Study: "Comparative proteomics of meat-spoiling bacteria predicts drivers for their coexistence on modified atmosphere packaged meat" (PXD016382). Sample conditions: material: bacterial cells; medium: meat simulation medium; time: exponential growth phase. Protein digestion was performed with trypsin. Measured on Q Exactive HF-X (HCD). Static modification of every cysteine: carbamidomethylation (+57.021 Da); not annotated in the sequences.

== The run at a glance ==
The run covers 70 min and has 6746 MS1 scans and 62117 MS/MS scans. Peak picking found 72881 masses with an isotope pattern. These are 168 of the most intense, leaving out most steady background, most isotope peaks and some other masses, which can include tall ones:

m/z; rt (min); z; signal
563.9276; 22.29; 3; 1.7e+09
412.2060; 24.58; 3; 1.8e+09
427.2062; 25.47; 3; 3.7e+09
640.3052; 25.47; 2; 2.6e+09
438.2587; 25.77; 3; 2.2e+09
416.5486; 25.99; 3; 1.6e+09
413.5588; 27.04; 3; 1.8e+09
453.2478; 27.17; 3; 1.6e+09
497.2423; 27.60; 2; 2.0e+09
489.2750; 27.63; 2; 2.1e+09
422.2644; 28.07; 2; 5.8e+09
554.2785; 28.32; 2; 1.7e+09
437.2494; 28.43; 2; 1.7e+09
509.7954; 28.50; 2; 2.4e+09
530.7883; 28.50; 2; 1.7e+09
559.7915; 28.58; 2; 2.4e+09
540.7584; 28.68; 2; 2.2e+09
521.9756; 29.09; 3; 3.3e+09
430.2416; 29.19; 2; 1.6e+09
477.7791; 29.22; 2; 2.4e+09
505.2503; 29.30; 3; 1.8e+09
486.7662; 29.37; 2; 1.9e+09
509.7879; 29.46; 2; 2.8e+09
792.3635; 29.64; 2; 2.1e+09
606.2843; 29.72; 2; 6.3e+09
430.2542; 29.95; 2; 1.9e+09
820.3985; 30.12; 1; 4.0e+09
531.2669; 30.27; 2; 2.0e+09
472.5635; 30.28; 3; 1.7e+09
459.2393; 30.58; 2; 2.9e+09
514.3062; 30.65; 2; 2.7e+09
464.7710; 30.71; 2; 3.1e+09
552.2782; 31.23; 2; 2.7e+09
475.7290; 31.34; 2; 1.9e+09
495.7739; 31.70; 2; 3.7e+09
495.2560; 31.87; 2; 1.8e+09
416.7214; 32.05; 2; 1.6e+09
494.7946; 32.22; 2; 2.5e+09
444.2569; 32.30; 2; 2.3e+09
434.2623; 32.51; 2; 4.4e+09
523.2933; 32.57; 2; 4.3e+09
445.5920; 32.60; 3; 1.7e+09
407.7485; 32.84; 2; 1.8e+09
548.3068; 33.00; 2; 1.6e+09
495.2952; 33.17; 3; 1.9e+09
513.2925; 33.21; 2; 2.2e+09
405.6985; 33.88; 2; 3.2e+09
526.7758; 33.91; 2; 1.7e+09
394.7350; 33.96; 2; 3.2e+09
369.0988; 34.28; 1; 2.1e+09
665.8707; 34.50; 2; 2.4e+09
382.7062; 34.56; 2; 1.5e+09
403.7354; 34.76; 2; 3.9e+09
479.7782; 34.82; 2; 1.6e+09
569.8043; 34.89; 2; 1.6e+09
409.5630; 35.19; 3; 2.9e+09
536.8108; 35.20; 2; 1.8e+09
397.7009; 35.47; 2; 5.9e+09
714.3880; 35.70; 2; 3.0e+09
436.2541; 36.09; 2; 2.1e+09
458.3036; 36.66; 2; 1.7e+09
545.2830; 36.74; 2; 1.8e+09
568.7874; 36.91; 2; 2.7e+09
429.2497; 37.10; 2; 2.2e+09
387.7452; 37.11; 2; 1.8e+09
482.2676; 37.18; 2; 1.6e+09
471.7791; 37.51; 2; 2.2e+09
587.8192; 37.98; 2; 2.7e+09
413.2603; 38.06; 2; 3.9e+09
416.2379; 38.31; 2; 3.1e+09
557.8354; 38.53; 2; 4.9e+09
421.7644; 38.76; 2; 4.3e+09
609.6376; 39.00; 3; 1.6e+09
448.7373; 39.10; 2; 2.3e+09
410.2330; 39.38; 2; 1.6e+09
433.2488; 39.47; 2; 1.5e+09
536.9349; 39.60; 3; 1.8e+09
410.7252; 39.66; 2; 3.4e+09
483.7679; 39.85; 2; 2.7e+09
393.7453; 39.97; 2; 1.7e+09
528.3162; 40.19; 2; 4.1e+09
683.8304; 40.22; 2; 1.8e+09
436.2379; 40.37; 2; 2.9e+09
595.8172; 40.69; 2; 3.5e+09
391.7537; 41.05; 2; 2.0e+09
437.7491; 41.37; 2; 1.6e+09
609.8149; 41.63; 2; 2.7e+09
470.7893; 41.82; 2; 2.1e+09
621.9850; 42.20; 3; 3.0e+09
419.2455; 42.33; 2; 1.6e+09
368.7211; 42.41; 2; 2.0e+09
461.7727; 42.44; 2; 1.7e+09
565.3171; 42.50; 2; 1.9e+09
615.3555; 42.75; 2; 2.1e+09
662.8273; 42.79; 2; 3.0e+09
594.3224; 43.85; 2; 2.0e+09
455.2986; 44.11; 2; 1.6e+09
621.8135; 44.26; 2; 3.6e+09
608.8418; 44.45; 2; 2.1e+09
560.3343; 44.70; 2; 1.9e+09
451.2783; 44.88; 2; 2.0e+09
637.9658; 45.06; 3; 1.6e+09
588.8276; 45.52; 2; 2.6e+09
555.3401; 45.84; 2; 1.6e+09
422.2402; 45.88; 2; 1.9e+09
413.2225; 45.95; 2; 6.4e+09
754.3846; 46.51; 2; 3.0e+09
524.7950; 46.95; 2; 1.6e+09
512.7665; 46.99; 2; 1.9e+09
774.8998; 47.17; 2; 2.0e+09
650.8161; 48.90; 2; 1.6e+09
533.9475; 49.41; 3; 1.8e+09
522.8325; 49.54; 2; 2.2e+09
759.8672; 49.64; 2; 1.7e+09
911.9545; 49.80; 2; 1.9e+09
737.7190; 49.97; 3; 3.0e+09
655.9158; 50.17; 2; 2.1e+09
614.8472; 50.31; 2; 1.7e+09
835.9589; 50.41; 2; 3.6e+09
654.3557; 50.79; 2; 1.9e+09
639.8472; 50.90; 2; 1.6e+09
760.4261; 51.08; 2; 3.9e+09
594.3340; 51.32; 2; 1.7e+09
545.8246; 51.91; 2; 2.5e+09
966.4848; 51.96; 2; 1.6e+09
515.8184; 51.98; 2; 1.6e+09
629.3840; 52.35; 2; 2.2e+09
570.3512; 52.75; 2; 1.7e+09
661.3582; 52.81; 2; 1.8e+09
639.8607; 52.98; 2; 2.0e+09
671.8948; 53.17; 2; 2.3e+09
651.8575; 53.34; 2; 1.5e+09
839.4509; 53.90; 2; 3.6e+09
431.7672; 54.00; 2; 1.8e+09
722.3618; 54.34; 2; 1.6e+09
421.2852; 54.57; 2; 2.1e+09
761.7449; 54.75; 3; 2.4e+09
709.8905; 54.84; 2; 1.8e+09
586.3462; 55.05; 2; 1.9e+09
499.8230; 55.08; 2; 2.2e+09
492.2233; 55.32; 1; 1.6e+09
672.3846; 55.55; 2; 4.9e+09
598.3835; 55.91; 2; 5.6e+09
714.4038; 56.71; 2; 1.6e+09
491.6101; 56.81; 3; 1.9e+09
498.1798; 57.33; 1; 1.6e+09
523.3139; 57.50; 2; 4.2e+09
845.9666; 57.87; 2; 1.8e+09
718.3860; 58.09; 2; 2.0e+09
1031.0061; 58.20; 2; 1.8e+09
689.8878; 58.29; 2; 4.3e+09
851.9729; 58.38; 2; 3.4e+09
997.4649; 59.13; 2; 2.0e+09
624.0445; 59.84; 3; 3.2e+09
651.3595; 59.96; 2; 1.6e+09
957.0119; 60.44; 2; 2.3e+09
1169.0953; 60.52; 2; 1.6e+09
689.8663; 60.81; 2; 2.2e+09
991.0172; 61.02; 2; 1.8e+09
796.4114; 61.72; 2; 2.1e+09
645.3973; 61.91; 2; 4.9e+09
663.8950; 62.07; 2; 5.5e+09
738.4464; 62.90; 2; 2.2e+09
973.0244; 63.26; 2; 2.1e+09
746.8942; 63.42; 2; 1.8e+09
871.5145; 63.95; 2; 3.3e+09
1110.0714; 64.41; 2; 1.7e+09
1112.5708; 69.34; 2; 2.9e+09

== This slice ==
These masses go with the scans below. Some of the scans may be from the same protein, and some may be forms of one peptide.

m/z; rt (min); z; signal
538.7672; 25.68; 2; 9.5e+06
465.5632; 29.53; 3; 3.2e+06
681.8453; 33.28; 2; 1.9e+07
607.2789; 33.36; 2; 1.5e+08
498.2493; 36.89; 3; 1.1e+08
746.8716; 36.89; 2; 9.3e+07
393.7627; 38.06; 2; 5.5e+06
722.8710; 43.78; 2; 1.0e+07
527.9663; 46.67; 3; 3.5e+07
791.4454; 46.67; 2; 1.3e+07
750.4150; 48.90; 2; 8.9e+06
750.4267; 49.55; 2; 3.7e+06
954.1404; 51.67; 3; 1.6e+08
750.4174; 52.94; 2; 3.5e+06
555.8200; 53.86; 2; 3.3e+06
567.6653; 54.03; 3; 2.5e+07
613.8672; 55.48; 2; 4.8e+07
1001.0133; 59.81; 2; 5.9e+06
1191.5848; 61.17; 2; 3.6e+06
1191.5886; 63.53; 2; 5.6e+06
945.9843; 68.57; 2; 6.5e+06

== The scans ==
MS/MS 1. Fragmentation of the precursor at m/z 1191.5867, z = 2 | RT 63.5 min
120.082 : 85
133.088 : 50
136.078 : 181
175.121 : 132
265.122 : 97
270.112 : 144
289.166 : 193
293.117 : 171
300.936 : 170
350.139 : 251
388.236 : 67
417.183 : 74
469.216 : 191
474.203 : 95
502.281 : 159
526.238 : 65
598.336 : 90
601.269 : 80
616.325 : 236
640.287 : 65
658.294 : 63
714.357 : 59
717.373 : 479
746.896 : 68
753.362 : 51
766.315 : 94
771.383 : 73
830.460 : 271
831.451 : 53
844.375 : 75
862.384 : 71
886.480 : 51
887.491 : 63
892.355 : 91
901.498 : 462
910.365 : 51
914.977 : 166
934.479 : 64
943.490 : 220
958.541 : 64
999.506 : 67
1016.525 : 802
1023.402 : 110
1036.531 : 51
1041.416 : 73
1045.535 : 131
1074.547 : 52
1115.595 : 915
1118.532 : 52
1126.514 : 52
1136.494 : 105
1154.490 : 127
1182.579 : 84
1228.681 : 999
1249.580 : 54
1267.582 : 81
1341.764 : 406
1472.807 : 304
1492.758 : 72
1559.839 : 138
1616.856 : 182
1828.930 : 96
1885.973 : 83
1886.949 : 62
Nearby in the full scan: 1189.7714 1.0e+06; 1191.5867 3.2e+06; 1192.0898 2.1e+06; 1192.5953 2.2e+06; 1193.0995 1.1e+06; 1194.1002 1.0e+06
Call: YEGFGPN(+0.98)GSMIIVDALTNNVNR
Confidence: 0.98
From: Probable transcriptional regulatory protein CKN69_03270 (CKN69_03270, A0A2R7ZQM6)
Fragment matches: 1228.68: y11, 1115.60: y10, 1016.53: y9, 717.37: y6, 901.50: y8, 1341.76: y12, 1472.81: y13, 830.46: y7, 350.14: b3, 616.33: y5, 943.49: y18^2, 289.17: y2, 1616.86: y15, 136.08: immonium Y, 293.12: b2, 914.98: y17^2, 502.28: y4, 270.11: int. GPN(+0.98), 1559.84: y14, 175.12: y1, 1045.54: y20^2, 1154.49: b11, 1023.40: b10-18, 1136.49: b11-18, 265.12: a2, 1828.93: y17, 766.32: b7, 892.36: b9-18, 120.08: immonium F, 1182.58: precursor-18^2, 1885.97: y18, 1267.58: b12, 601.27: int. PN(+0.98)GSMI, 417.18: int. FGPN(+0.98), 1041.42: b10, 999.51: y9-17, 388.24: y3, 934.48: y18-18^2, 1249.58: b12-18, 910.37: b9, 1036.53: y20-18^2

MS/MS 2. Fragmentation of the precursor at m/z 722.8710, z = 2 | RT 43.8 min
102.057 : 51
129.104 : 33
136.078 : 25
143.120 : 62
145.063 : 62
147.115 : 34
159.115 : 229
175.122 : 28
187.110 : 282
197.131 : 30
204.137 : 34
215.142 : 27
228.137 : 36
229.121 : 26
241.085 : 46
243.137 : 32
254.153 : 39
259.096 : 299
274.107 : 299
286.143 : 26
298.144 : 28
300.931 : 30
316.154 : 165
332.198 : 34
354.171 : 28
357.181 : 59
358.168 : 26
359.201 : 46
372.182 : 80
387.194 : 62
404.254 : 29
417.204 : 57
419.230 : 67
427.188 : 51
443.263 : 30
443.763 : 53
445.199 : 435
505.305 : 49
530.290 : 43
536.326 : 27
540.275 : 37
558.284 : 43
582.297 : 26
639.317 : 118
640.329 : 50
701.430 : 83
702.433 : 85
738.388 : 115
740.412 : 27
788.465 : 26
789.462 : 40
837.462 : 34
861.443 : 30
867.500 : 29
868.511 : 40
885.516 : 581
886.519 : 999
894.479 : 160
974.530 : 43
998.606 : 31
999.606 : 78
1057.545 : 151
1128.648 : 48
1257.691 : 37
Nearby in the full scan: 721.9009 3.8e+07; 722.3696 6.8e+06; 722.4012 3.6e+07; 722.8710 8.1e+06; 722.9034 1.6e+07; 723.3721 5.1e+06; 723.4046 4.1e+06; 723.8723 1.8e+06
Call: SGEIYGVVGYSGAGK with an M+1 precursor
Confidence: 0.99
From: Methionine ABC transporter ATP-binding protein (CKN69_05625, A0A2R8A2X3)
Fragment matches: 274.11: b3, 187.11: y2-17, 894.48: y10, 1057.55: y11, 639.32: y7, 738.39: y8, 419.23: y5, 387.19: b4, 145.06: b2, 102.06: immonium E, 332.20: y4, 147.12: y1, 204.14: y2, 837.46: y9, 129.10: y1-18, 582.30: y6, 136.08: immonium Y

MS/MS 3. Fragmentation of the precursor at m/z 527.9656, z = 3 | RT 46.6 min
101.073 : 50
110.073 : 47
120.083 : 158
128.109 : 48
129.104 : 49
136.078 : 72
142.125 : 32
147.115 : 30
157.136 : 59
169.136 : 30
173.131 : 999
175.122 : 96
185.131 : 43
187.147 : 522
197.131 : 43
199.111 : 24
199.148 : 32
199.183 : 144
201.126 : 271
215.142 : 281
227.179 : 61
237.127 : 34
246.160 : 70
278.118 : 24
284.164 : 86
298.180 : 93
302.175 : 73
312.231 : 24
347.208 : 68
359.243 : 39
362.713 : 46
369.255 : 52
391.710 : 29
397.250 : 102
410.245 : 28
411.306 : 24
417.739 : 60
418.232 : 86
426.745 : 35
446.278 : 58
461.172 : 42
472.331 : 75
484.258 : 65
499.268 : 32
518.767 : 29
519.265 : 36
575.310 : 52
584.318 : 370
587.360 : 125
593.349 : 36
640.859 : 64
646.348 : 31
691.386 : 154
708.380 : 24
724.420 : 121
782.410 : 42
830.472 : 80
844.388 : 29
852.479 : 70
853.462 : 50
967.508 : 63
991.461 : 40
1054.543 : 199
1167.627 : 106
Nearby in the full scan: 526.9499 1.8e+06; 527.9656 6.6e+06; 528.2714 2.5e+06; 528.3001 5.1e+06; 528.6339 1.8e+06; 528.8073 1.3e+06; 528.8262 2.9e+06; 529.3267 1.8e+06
Call: SITIISDQHDLIAR
Confidence: 0.99
From: YitT family protein (CKN69_12715, A0A2R8A271)
Fragment matches: 173.13: a2, 187.15: int. IT-28, 584.32: y10^2, 215.14: int. IT, 201.13: b2, 1054.54: y9, 691.39: y12^2, 199.18: int. II-28, 587.36: y5, 724.42: y6, 1167.63: y10, 397.25: b4-18, 175.12: y1, 284.16: b3-18, 418.23: y7-17^2, 472.33: y4, 302.18: b3, 852.48: y7, 246.16: y2, 484.26: y8^2, 640.86: y11^2, 967.51: y8, 227.18: int. II, 417.74: y7-18^2, 157.14: int. IA-28, 575.31: y10-18^2, 101.07: immonium Q, 110.07: immonium H, 362.71: y6^2, 185.13: int. IA, 197.13: int. IT-18, 359.24: y3, 519.27: y9-17^2, 426.75: y7^2, 518.77: y9-18^2

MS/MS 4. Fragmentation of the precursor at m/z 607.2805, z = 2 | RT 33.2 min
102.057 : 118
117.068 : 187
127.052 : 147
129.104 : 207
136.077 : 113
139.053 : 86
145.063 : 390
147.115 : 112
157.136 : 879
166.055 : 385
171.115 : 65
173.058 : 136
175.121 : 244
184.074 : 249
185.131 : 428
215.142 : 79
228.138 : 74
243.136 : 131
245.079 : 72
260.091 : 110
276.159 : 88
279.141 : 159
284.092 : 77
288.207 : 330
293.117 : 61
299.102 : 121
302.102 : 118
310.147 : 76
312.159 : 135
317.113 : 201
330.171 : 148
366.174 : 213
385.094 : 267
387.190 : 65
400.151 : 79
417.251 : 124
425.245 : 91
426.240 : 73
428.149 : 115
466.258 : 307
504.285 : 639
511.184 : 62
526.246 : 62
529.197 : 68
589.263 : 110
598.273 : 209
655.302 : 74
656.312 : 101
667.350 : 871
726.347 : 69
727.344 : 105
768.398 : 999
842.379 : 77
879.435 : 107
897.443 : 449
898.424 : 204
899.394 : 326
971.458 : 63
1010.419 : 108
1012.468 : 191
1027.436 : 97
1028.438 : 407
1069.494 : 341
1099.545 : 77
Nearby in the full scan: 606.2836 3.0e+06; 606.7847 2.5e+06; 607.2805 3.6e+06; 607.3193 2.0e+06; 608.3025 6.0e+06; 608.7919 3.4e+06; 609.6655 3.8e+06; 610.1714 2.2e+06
Call: GSGDETYSELR
Confidence: 0.99
From: Probable transcriptional regulatory protein CKN69_03270 (CKN69_03270, A0A2R7ZQM6)
Fragment matches: 768.40: y6, 667.35: y5, 504.29: y4, 897.44: y7, 145.06: b2, 1069.49: y9, 288.21: y2, 184.07: b3-18, 175.12: y1, 598.27: precursor-18^2, 317.11: b4, 1012.47: y8, 117.07: a2, 330.17: int. SEL, 127.05: b2-18, 173.06: int. GD, 312.16: int. SEL-18, 243.14: int. EL, 417.25: y3, 299.10: b4-18, 102.06: immonium E, 302.10: int. GDE, 428.15: b5-18, 136.08: immonium Y, 260.09: int. SGD, 879.44: y7-18, 215.14: int. EL-28, 284.09: int. GDE-18, 245.08: int. DE, 529.20: b6-18, 526.25: y9-18^2

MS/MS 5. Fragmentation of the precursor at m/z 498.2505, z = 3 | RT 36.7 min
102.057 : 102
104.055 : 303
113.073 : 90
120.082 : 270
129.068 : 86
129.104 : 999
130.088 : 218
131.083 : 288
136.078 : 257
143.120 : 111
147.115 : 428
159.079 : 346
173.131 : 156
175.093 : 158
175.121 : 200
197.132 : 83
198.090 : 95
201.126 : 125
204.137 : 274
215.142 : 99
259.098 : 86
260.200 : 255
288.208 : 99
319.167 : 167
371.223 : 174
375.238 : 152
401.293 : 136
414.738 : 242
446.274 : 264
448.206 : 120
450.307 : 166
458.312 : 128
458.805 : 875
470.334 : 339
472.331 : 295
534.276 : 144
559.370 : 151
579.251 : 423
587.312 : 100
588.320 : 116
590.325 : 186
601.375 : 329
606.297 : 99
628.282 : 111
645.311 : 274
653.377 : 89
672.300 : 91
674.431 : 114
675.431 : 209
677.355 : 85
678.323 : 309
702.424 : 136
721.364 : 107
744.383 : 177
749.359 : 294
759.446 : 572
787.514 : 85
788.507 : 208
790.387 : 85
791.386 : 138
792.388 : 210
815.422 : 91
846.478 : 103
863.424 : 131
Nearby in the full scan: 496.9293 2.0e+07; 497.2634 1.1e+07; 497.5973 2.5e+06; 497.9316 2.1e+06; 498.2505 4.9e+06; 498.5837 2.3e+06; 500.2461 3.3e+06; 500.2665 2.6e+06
Call: KICDQVAVMEDGK
Confidence: 0.99
From: Methionine ABC transporter ATP-binding protein (CKN69_05625, A0A2R8A2X3)
Fragment matches: 129.10: y1-18, 147.12: y1, 579.25: y5, 678.32: y6, 104.06: immonium M, 749.36: y7, 645.31: b5, 204.14: y2, 130.09: y1-17, 744.38: b6, 319.17: y3, 448.21: y4, 628.28: b5-17, 102.06: immonium E, 815.42: b7

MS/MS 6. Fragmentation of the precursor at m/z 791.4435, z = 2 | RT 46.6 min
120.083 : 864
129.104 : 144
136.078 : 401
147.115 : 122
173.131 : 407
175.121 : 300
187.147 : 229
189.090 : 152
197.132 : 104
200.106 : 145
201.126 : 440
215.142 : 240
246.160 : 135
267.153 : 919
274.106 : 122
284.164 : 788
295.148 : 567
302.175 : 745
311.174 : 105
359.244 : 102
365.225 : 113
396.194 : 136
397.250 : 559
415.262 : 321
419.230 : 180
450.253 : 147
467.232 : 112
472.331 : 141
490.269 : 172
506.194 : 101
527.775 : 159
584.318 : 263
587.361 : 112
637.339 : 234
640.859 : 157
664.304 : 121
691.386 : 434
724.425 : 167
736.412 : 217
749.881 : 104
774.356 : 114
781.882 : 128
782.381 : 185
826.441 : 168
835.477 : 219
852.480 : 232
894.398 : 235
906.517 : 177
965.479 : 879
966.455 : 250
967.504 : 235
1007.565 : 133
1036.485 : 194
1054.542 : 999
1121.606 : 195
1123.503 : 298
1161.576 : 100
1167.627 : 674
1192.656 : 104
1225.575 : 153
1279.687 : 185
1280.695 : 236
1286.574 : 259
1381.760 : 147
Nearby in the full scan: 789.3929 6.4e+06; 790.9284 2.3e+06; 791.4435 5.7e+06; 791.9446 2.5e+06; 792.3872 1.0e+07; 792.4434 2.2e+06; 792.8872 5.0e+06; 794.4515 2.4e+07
The same neutral mass as scan 3, in a different charge state and at about the same time. Shared peaks include scan 3's y6, y7, y8, y9, y10, y10^2, y11^2 and y12^2.
Call: SITIISDQHDLIAR
Confidence: 0.99
From: YitT family protein (CKN69_12715, A0A2R8A271)
Fragment matches: 1054.54: y9, 284.16: b3-18, 302.18: b3, 1167.63: y10, 397.25: b4-18, 201.13: b2, 691.39: y12^2, 173.13: a2, 415.26: b4, 175.12: y1, 584.32: y10^2, 215.14: int. IT, 967.50: y8, 852.48: y7, 187.15: int. IT-28, 724.43: y6, 527.78: y9^2, 640.86: y11^2, 1381.76: y12, 472.33: y4, 246.16: y2, 587.36: y5, 197.13: int. IT-18, 359.24: y3
Likely interfering peptide: STISANTAVVFASQGK (2+, m/z 790.93): 147.12: y1, 189.09: b2, 419.23: y4, 490.27: y5, 637.34: y6, 736.41: y7, 835.48: y8, 906.52: y9, 1007.57: y10, 1121.61: y11, 1192.66: y12, 1279.69: y13

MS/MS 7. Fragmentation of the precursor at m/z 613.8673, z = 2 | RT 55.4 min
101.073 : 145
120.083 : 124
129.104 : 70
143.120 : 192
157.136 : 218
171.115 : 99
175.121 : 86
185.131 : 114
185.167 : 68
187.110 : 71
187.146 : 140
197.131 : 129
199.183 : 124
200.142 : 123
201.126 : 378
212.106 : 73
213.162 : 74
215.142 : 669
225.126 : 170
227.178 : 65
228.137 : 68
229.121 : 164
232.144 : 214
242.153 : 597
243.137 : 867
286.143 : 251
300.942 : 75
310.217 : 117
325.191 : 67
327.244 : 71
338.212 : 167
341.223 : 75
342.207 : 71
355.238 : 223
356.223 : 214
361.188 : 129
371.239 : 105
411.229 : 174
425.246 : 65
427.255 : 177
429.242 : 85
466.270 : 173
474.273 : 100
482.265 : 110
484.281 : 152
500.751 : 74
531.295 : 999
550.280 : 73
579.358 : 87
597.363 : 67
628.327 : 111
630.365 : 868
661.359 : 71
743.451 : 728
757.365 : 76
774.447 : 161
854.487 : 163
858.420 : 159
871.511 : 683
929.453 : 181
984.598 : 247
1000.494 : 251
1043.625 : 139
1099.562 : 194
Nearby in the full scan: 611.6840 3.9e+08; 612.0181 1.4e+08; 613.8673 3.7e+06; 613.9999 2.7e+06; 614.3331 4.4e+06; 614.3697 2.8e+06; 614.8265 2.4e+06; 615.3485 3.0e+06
Call: ELIQLVGLEGR
Confidence: 0.99
From: Methionine ABC transporter ATP-binding protein (CKN69_05625, A0A2R8A2X3)
Fragment matches: 531.30: y5, 630.37: y6, 243.14: b2, 743.45: y7, 871.51: y8, 215.14: a2, 242.15: int. IQ, 984.60: y9, 355.24: int. LIQ, 232.14: y2, 356.22: b3, 143.12: int. GL-28, 427.26: y8-18^2, 466.27: b4-18, 225.13: b2-18, 338.21: b3-18, 854.49: y8-17, 484.28: b4, 101.07: immonium Q, 361.19: y3, 199.18: int. LI-28, 474.27: y4, 171.12: int. GL, 579.36: b5-18, 175.12: y1, 341.22: int. QLV, 213.16: int. LV, 185.17: int. LV-28, 597.36: b5, 227.18: int. LI

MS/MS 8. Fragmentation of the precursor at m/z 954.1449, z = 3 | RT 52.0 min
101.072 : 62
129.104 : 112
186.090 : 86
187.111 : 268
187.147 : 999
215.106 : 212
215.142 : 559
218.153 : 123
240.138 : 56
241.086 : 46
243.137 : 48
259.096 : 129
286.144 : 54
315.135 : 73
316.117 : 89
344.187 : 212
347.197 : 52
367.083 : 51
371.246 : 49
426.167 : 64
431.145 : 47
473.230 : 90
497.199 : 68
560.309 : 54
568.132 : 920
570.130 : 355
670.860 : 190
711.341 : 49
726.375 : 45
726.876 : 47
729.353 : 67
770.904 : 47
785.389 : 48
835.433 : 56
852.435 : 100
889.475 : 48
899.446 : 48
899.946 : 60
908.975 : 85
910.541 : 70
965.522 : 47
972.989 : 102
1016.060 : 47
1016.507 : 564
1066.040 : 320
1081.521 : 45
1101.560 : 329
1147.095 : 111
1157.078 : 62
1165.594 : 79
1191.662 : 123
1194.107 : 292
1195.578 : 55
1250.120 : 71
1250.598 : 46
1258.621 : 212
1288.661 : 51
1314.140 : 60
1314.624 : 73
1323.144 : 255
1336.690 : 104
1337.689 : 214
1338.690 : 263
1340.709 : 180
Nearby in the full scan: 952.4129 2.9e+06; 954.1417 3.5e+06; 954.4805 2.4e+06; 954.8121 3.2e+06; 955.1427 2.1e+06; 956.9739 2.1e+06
Call: TLEEGQAVTFEVEDGQRGPQAANVDKA with an M+1 precursor
Confidence: 0.90
Alternative assignments: TLEEGQAVSFEVEEGNRGPQAANVEKA with an M+1 precursor (0.05)
Different peptides fit this precursor.
Fragment matches under the best match: 187.15: a2, 1016.51: y19^2, 215.14: b2, 1101.56: y21^2, 1066.04: y20^2, 1194.11: y23^2, 187.11: int. VD-28, 1323.14: y25^2, 1258.62: y24^2, 344.19: b3, 215.11: int. VD, 259.10: int. EE, 218.15: y2, 473.23: b4, 316.12: int. EEG, 186.09: int. GQ, 1165.59: y22^2, 1314.62: y25-17^2, 315.14: int. EGQ, 1250.12: y24-17^2, 729.35: b7, 101.07: immonium Q, 1157.08: y22-17^2, 1314.14: y25-18^2, 711.34: b7-18, 243.14: int. LE, 241.09: int. EE-18

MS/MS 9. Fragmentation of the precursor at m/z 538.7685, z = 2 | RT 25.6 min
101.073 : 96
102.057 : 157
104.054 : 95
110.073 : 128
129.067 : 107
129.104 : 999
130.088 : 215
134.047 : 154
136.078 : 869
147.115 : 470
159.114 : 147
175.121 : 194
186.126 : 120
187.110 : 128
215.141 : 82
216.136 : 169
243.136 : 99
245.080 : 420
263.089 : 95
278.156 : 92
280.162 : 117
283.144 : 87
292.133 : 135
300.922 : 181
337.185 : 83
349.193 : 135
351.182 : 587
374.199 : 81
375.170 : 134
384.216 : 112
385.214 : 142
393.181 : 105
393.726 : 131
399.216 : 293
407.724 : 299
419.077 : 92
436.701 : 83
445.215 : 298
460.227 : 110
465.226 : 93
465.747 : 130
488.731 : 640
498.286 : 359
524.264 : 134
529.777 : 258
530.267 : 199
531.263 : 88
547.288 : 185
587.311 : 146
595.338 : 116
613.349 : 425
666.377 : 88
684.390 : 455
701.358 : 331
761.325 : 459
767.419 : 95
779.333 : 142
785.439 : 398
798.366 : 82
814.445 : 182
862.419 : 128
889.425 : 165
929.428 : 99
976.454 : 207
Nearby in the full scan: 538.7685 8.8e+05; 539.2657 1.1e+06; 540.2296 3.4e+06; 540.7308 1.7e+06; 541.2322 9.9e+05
Call: VHHNVNLED
Confidence: 0.98
From: Probable transcriptional regulatory protein CKN69_03270 (CKN69_03270, A0A2R7ZQM6)
Fragment matches: 351.18: b6^2, 245.08: y2-18, 701.36: b6, 407.72: b7^2, 399.22: b7-17^2, 814.45: b7, 102.06: immonium E, 134.05: y1, 587.31: b5, 110.07: immonium H, 263.09: y2, 374.20: b3

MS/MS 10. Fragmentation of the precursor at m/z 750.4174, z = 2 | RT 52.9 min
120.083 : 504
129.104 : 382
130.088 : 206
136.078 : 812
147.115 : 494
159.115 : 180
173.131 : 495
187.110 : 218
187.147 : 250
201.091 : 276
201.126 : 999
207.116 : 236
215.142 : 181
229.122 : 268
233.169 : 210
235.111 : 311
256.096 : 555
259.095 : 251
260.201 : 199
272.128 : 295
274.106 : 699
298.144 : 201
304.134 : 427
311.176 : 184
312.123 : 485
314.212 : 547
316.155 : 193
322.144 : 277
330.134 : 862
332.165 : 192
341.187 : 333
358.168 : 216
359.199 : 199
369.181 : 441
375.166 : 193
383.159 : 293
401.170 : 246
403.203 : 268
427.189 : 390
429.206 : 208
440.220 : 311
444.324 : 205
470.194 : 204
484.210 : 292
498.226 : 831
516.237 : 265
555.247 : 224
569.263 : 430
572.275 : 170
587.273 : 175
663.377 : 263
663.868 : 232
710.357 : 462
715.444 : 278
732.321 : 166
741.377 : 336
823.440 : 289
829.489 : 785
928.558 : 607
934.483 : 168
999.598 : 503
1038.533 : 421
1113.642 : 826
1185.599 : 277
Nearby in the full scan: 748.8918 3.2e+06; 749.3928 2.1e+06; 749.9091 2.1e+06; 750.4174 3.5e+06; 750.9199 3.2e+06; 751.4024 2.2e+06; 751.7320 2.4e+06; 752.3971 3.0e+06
Call: N(+0.98)GTINAVNGVDLAIK
Confidence: 0.95
From: Methionine ABC transporter ATP-binding protein (CKN69_05625, A0A2R8A2X3)
Fragment matches: 1113.64: y11, 829.49: y8, 274.11: b3, 928.56: y9, 256.10: b3-18, 314.21: y3-17, 999.60: y10, 147.12: y1, 369.18: b4-18, 129.10: y1-18, 272.13: int. GVD, 484.21: b5-17, 715.44: y7, 555.25: b6-17, 130.09: y1-17, 444.32: y4, 260.20: y2, 572.28: b6

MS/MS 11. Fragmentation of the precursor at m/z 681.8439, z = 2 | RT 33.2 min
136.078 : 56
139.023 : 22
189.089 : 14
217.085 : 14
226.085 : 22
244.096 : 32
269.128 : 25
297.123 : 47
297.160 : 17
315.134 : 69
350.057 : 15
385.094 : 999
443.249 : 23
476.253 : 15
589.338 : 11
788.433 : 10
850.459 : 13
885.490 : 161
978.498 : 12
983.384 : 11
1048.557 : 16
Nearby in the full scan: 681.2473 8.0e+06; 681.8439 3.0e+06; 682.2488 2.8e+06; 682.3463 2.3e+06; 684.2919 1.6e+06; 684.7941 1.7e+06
Call: ENAYPAQLSGGQK
Confidence: 0.99
From: Methionine ABC transporter ATP-binding protein (CKN69_05625, A0A2R8A2X3)
Fragment matches: 885.49: y9, 315.13: b3, 136.08: immonium Y, 297.12: b3-18, 244.10: b2, 443.25: y9^2, 226.09: b2-18, 297.16: int. PAQ, 1048.56: y10, 476.25: y5, 589.34: y6, 788.43: y8

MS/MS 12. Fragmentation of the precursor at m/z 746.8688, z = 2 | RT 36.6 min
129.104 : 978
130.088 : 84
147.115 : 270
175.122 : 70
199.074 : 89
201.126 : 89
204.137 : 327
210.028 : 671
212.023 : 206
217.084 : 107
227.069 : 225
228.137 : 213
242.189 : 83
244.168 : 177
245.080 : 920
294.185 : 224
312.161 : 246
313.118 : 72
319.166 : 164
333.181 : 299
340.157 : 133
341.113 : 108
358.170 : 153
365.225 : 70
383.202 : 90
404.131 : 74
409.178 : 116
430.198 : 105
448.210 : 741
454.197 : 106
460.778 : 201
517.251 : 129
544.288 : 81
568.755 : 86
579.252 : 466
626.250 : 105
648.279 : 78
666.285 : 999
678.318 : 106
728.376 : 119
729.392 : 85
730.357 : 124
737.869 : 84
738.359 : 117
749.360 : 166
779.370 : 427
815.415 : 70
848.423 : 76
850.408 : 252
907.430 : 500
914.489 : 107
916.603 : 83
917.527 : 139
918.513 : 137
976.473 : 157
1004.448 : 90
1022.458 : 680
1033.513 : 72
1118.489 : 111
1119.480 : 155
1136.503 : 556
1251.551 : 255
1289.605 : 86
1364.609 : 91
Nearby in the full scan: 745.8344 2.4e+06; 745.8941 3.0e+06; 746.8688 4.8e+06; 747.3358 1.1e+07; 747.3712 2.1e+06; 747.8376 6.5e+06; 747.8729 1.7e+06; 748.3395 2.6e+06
The same neutral mass as scan 5, in a different charge state and at about the same time. Recurring here: scan 5's b7, y1, y2, y3, y4, y5, y6 and y7.
Call: KICDQVAVMEDGK
Confidence: 0.99
From: Methionine ABC transporter ATP-binding protein (CKN69_05625, A0A2R8A2X3)
Fragment matches: 129.10: y1-18, 448.21: y4, 579.25: y5, 204.14: y2, 147.12: y1, 1251.55: y11, 749.36: y7, 319.17: y3, 517.25: b4, 738.36: precursor-17^2, 914.49: b8, 678.32: y6, 430.20: y4-18, 1289.61: b11, 130.09: y1-17, 737.87: precursor-18^2, 242.19: b2, 848.42: y8, 404.13: int. CDQ, 815.42: b7

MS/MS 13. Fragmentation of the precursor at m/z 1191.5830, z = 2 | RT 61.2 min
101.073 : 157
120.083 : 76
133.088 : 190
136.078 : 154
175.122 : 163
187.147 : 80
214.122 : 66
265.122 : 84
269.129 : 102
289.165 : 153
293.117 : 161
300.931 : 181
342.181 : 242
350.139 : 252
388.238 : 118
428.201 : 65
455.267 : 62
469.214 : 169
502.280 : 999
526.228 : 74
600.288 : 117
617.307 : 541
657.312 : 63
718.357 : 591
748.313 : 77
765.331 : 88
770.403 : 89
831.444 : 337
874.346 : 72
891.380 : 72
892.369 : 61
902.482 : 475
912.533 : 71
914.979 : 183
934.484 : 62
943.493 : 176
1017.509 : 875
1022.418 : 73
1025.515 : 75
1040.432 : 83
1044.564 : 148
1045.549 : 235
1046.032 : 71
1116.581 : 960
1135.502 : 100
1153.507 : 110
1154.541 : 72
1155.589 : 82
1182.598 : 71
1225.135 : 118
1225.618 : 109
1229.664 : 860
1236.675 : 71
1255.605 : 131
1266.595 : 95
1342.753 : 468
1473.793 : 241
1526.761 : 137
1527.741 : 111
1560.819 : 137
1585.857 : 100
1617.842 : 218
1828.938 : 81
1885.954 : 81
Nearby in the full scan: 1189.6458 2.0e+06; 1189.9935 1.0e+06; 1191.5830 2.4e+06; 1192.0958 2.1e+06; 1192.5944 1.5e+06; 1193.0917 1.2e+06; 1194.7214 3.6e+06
Same precursor as scan 1, but 2 min earlier. A modification may sit on another residue here, which would move the fragments between the two sites. Recurring here: scan 1's y1, y2, y3, y4, y17, y17^2, y18 and y18^2.
Call: YEGFGPNGSMIIVDALTN(+0.98)NVNR
Confidence: 0.95
From: Probable transcriptional regulatory protein CKN69_03270 (CKN69_03270, A0A2R7ZQM6)
Fragment matches: 502.28: y4, 1116.58: y10, 1017.51: y9, 1229.66: y11, 718.36: y6, 617.31: y5, 902.48: y8, 1342.75: y12, 831.44: y7, 350.14: b3, 1473.79: y13, 1617.84: y15, 914.98: y17^2, 943.49: y18^2, 175.12: y1, 293.12: b2, 136.08: immonium Y, 289.17: y2, 1560.82: y14, 388.24: y3, 600.29: y5-17, 1153.51: b11, 269.13: int. GPN, 1135.50: b11-18, 1266.60: b12, 765.33: b7, 265.12: a2, 1040.43: b10, 1828.94: y17, 1885.95: y18, 748.31: b7-17, 120.08: immonium F, 1022.42: b10-18, 891.38: b9-18, 1182.60: precursor-18^2, 214.12: int. NV, 934.48: y18-18^2, 892.37: b9-17

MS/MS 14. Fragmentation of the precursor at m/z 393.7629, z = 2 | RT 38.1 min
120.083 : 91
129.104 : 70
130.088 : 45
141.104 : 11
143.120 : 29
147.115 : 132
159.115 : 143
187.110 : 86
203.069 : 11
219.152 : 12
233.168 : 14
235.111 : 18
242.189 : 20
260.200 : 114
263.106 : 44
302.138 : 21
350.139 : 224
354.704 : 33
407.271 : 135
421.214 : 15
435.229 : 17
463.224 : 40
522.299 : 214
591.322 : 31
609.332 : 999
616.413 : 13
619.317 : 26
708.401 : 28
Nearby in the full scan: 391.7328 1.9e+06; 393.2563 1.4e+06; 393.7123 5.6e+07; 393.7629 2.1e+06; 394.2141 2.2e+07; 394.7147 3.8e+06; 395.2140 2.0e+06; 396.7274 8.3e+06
Call: LGDLKIK
Confidence: 0.60
From: DUF3397 domain-containing protein (KII88_03820, A0AB35FYY8, Leuconostoc gelidum), if the peptide is right
Fragment matches: 147.12: y1, 260.20: y2, 130.09: y1-17, 143.12: a2, 616.41: y5

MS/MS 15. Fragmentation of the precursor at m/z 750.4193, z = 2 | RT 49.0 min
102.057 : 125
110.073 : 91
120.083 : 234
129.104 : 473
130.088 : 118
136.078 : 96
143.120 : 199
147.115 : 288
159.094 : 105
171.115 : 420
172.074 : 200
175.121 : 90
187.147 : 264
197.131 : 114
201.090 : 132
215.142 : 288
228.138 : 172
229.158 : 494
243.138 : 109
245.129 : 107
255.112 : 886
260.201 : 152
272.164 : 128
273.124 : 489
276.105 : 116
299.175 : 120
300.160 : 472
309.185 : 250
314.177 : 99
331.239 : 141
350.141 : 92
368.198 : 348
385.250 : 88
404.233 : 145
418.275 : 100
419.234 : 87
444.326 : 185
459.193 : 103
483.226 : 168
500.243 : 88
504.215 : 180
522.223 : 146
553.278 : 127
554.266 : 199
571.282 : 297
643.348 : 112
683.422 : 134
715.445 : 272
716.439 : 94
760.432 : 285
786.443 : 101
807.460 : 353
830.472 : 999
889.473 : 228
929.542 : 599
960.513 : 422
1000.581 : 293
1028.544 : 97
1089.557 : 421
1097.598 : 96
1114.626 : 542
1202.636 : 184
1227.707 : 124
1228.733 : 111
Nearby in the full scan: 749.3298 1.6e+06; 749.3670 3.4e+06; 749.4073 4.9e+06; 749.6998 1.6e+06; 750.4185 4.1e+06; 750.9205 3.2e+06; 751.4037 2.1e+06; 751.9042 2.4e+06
The same precursor as scan 10, but 4 min earlier. A modification may sit on another residue here, which would move the fragments between the two sites. Recurring here: that scan's y1, y2, y4 and y7.
Call: NGTINAVN(+0.98)GVDLAIK
Confidence: 0.98
From: Methionine ABC transporter ATP-binding protein (CKN69_05625, A0A2R8A2X3)
Fragment matches: 830.47: y8, 255.11: b3-18, 929.54: y9, 1114.63: y11, 273.12: b3, 129.10: y1-18, 300.16: int. DLA, 171.12: int. AV, 368.20: b4-18, 1000.58: y10, 147.12: y1, 215.14: int. TI, 715.45: y7, 187.15: int. TI-28, 172.07: b2, 554.27: b6-17, 143.12: int. AV-28, 444.33: y4, 228.14: int. IN, 483.23: b5-17, 260.20: y2, 331.24: y3, 272.16: int. GTI, 553.28: b6-18, 1227.71: y12, 299.18: int. INA, 130.09: y1-17, 197.13: int. TI-18, 245.13: a3, 1097.60: y11-17

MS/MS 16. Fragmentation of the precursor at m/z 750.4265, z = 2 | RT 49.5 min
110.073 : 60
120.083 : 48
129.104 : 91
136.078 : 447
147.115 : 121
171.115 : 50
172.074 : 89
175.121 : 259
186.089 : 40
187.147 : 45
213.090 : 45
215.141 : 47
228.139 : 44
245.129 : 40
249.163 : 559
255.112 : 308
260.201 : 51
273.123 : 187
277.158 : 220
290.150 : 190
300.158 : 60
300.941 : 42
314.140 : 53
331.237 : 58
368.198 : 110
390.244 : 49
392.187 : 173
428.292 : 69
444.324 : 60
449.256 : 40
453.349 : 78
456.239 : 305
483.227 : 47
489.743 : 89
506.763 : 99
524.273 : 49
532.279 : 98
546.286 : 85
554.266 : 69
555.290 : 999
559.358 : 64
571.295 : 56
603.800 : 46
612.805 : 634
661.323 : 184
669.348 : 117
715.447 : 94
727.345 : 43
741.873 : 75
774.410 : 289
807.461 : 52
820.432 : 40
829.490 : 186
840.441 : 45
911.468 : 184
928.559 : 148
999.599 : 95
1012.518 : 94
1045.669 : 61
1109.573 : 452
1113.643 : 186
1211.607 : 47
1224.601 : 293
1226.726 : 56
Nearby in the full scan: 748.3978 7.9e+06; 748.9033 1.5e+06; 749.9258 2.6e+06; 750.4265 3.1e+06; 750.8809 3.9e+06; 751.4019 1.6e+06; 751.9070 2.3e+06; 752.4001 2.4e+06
Call: NGTINAVNGVDLAIK with an M+1 precursor
Confidence: 0.99
From: Methionine ABC transporter ATP-binding protein (CKN69_05625, A0A2R8A2X3)
Fragment matches: 255.11: b3-18, 273.12: b3, 829.49: y8, 1113.64: y11, 928.56: y9, 147.12: y1, 368.20: b4-18, 999.60: y10, 715.45: y7, 129.10: y1-18, 172.07: b2, 554.27: b6-17, 559.36: y5, 300.16: int. DLA, 444.32: y4, 331.24: y3, 1226.73: y12, 571.30: b6, 260.20: y2, 483.23: b5-17, 245.13: a3

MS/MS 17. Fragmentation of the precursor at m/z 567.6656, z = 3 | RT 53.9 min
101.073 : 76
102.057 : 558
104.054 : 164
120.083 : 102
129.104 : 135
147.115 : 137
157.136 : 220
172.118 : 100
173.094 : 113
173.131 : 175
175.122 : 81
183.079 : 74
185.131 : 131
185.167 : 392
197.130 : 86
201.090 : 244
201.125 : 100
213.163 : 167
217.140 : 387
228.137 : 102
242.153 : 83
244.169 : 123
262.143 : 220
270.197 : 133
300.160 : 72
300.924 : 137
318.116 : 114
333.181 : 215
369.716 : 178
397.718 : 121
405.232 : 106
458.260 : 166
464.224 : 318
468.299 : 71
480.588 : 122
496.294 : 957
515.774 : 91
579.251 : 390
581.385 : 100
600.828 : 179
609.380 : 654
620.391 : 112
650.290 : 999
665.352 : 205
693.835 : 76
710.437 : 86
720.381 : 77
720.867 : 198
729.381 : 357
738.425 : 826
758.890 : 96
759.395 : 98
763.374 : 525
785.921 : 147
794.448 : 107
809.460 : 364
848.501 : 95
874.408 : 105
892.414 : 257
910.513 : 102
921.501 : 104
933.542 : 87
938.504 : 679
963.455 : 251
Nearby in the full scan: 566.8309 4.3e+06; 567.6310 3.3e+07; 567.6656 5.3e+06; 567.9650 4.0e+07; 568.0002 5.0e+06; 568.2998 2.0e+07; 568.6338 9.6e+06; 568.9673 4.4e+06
Call: IVEQGNVLDIFTKPK
Confidence: 0.90
From: Methionine ABC transporter ATP-binding protein (CKN69_05625, A0A2R8A2X3)
Fragment matches: 102.06: immonium E, 185.17: a2, 213.16: b2, 147.12: y1, 129.10: y1-18, 244.17: y2, 620.39: y5, 794.45: y14^2, 120.08: immonium F, 848.50: y7, 101.07: immonium Q
Likely interfering peptide: RIPEIEAEIADMADK (3+, m/z 567.63): 262.14: y2, 270.20: b2, 333.18: y3, 464.22: y4, 496.29: b4, 579.25: y5, 609.38: b5, 650.29: y6, 738.43: b6, 763.37: y7, 809.46: b7, 892.41: y8, 938.50: b8, 963.46: y9

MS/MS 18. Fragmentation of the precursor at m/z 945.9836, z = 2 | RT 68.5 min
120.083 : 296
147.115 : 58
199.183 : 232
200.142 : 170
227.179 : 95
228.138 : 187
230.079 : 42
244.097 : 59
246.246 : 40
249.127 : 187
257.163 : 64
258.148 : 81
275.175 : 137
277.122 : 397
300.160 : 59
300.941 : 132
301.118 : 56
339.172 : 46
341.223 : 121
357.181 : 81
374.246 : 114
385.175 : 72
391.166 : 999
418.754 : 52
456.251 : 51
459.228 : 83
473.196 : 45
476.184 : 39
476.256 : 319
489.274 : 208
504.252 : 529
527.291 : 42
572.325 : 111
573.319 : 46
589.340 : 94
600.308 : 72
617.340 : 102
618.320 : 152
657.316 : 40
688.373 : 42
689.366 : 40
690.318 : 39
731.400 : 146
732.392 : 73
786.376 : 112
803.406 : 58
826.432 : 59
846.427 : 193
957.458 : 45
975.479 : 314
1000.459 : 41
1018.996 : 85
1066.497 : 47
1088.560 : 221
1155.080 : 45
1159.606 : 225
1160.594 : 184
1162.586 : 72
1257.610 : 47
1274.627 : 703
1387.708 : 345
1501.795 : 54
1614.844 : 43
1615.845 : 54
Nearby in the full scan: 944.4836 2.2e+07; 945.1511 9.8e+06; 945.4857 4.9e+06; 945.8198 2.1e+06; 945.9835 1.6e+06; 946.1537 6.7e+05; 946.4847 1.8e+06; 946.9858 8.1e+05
Call: FENLIDALEDLEDVQK
Confidence: 0.99
From: Probable transcriptional regulatory protein CKN69_03270 (CKN69_03270, A0A2R7ZQM6)
Fragment matches: 391.17: b3, 1274.63: y11, 504.25: b4, 277.12: b2, 1387.71: y12, 476.26: a4, 975.48: y8, 120.08: immonium F, 199.18: int. LI-28, 1159.61: y10, 1088.56: y9, 489.27: y4, 846.43: y7, 228.14: int. NL, 249.13: a2, 200.14: int. NL-28, 618.32: y5, 731.40: y6, 275.18: y2, 341.22: int. NLI, 374.25: y3, 786.38: b7-17, 617.34: b5, 227.18: int. LI, 589.34: a5, 258.15: y2-17, 357.18: int. ENL, 600.31: b5-17, 257.16: y2-18, 244.10: int. EN, 300.16: int. IDA, 803.41: b7, 147.12: y1, 1615.85: y14 iso1, 456.25: int. NLID, 1257.61: y11-17, 339.17: int. ENL-18, 473.20: int. DLED, 957.46: y8-18, 1614.84: y14

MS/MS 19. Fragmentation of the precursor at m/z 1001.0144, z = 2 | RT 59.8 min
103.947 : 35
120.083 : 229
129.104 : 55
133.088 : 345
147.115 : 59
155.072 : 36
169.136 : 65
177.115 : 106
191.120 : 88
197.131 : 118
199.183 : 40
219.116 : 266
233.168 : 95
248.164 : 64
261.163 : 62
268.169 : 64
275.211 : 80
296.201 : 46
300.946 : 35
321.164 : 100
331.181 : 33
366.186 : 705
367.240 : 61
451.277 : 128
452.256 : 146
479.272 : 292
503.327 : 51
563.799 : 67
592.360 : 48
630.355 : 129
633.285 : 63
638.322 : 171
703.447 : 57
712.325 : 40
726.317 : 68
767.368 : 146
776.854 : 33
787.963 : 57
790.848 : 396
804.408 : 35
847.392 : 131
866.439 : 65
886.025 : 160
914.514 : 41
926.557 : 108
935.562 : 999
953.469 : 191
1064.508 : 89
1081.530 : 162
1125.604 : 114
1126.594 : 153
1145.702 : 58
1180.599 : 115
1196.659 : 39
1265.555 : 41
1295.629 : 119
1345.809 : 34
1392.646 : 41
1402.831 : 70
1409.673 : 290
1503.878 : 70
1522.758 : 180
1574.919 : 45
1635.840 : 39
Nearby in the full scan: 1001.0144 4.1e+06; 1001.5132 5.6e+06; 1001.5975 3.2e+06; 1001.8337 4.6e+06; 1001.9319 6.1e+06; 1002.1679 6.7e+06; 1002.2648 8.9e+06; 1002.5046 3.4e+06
Call: AFFIINDVQSVEGEGFTK
Confidence: 0.99
From: YitT family protein (CKN69_12715, A0A2R8A271)
Fragment matches: 366.19: b3, 479.27: b4, 1409.67: y13, 219.12: b2, 120.08: immonium F, 953.47: y9, 1522.76: y14, 638.32: y6, 1081.53: y10, 452.26: y4, 767.37: y7, 451.28: a4, 1295.63: y12, 1180.60: y11, 233.17: int. FI-28, 1064.51: y10-17, 191.12: a2, 866.44: y8, 248.16: y2, 261.16: int. FI, 147.12: y1, 129.10: y1-18, 592.36: b5, 1392.65: y13-17, 1635.84: y15, 804.41: b7-17

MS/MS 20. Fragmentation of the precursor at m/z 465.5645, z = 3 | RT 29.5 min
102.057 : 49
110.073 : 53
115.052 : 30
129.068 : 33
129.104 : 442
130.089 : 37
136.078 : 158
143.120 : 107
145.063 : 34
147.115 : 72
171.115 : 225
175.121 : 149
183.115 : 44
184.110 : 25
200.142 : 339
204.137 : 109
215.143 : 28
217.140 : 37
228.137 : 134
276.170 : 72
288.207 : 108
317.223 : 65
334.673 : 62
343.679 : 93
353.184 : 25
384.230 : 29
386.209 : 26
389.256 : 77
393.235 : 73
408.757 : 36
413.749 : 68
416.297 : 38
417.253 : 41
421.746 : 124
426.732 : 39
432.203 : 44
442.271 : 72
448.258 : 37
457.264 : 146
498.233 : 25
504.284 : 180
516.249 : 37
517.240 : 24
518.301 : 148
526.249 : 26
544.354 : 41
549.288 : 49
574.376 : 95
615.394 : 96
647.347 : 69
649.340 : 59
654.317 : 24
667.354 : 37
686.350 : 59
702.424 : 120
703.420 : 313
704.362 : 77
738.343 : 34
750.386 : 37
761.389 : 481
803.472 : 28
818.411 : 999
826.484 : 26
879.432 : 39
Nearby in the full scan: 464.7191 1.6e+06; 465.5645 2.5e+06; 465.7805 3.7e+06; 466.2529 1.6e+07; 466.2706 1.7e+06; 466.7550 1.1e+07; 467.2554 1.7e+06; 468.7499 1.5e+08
Against scan 4, the neutral mass is about 181.13 Da heavier. Shared peaks include that scan's y1, y2, y3, y4 and y5.
Call: AKGSGDET(-18.01)YSELR
Confidence: 0.75
Alternative assignments: AKGSGDE(-18.01)TYSELR (0.10)
Positional isomers that this scan does not fully resolve.
From: Probable transcriptional regulatory protein CKN69_03270 (CKN69_03270, A0A2R7ZQM6)
Fragment matches under the best match: 200.14: b2, 504.28: y4, 136.08: immonium Y, 175.12: y1, 288.21: y2, 649.34: y5-18, 102.06: immonium E, 183.12: b2-17, 417.25: y3, 879.43: y7, 750.39: y6, 667.35: y5, 516.25: b6, 526.25: y9^2, 498.23: b6-18, 517.24: y9-18^2

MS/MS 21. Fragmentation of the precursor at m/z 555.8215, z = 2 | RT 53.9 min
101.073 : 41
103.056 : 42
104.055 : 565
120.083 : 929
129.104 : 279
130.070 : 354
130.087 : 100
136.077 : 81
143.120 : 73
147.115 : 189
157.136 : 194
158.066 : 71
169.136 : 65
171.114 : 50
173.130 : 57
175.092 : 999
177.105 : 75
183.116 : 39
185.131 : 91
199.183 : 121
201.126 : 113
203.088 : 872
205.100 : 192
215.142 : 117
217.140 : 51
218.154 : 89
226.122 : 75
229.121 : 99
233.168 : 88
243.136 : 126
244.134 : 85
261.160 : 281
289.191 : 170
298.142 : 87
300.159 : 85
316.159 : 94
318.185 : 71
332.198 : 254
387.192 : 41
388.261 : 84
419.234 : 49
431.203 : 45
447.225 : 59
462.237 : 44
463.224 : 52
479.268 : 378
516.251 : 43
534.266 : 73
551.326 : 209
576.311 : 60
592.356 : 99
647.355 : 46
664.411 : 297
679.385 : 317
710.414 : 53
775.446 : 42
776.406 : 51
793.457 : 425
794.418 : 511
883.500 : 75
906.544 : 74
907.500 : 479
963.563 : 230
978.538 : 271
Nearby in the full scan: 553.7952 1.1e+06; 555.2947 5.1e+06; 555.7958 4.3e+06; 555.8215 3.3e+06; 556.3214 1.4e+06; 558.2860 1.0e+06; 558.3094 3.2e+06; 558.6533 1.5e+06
Call: FGIEIYVAAK
Confidence: 0.99
From: Probable transcriptional regulatory protein CKN69_03270 (CKN69_03270, A0A2R7ZQM6)
Fragment matches: 120.08: immonium F, 793.46: y7, 664.41: y6, 129.10: y1-18, 963.56: y9, 551.33: y5, 205.10: b2, 147.12: y1, 289.19: y3, 201.13: y2-17, 130.09: y1-17, 218.15: y2, 300.16: int. GIE, 388.26: y4, 136.08: immonium Y, 177.11: a2, 906.54: y8, 318.19: b3, 447.23: b4, 419.23: a4, 775.45: y7-18
Likely interfering peptide: MALDSIFANK (2+, m/z 555.29): 203.09: b2, 261.16: y2, 332.20: y3, 431.20: b4, 479.27: y4, 592.36: y5, 679.39: y6, 794.42: y7, 907.50: y8, 978.54: y9

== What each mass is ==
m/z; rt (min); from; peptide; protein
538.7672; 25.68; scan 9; VHHNVNLED; Probable transcriptional regulatory protein CKN69_03270 (A0A2R7ZQM6)
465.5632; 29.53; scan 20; AKGSGDET(-18.01)YSELR (site uncertain); Probable transcriptional regulatory protein CKN69_03270 (A0A2R7ZQM6)
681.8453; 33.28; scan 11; ENAYPAQLSGGQK; Methionine ABC transporter ATP-binding protein (A0A2R8A2X3)
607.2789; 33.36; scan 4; GSGDETYSELR; Probable transcriptional regulatory protein CKN69_03270 (A0A2R7ZQM6)
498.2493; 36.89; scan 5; KICDQVAVMEDGK; Methionine ABC transporter ATP-binding protein (A0A2R8A2X3)
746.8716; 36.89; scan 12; KICDQVAVMEDGK; Methionine ABC transporter ATP-binding protein (A0A2R8A2X3)
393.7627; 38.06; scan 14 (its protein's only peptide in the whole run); LGDLKIK (uncertain); DUF3397 domain-containing protein (A0AB35FYY8), if the peptide is right (rests on one peptide)
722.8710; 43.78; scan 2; SGEIYGVVGYSGAGK with an M+1 precursor; Methionine ABC transporter ATP-binding protein (A0A2R8A2X3)
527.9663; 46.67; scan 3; SITIISDQHDLIAR; YitT family protein (A0A2R8A271)
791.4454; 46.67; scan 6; SITIISDQHDLIAR; YitT family protein (A0A2R8A271)
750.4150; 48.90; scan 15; NGTINAVN(+0.98)GVDLAIK; Methionine ABC transporter ATP-binding protein (A0A2R8A2X3)
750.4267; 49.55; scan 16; NGTINAVNGVDLAIK with an M+1 precursor; Methionine ABC transporter ATP-binding protein (A0A2R8A2X3)
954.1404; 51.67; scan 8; TLEEGQAVTFEVEDGQRGPQAANVDKA with an M+1 precursor; -
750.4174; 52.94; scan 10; N(+0.98)GTINAVNGVDLAIK; Methionine ABC transporter ATP-binding protein (A0A2R8A2X3)
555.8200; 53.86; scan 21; FGIEIYVAAK; Probable transcriptional regulatory protein CKN69_03270 (A0A2R7ZQM6)
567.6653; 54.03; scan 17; IVEQGNVLDIFTKPK; Methionine ABC transporter ATP-binding protein (A0A2R8A2X3)
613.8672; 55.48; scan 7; ELIQLVGLEGR; Methionine ABC transporter ATP-binding protein (A0A2R8A2X3)
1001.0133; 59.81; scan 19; AFFIINDVQSVEGEGFTK; YitT family protein (A0A2R8A271)
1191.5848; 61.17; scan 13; YEGFGPNGSMIIVDALTN(+0.98)NVNR; Probable transcriptional regulatory protein CKN69_03270 (A0A2R7ZQM6)
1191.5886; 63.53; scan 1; YEGFGPN(+0.98)GSMIIVDALTNNVNR; Probable transcriptional regulatory protein CKN69_03270 (A0A2R7ZQM6)
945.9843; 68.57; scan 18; FENLIDALEDLEDVQK; Probable transcriptional regulatory protein CKN69_03270 (A0A2R7ZQM6)

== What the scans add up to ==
- Scans 1, 4, 9, 13, 18, 20 and 21: 6 peptides of Probable transcriptional regulatory protein CKN69_03270 (CKN69_03270, A0A2R7ZQM6). These scans cover residues 26-35, 71-105 and 215-239 of its 239 residues.
- Scans 2, 5, 7, 10, 11, 12, 15, 16 and 17: 6 peptides of Methionine ABC transporter ATP-binding protein (CKN69_05625, A0A2R8A2X3). These scans cover residues 15-44, 123-146 and 206-233 of its 345 residues.
- Scans 3, 6 and 19: 2 peptides of YitT family protein (CKN69_12715, A0A2R8A271). These scans cover residues 196-209 and 259-276 of its 281 residues.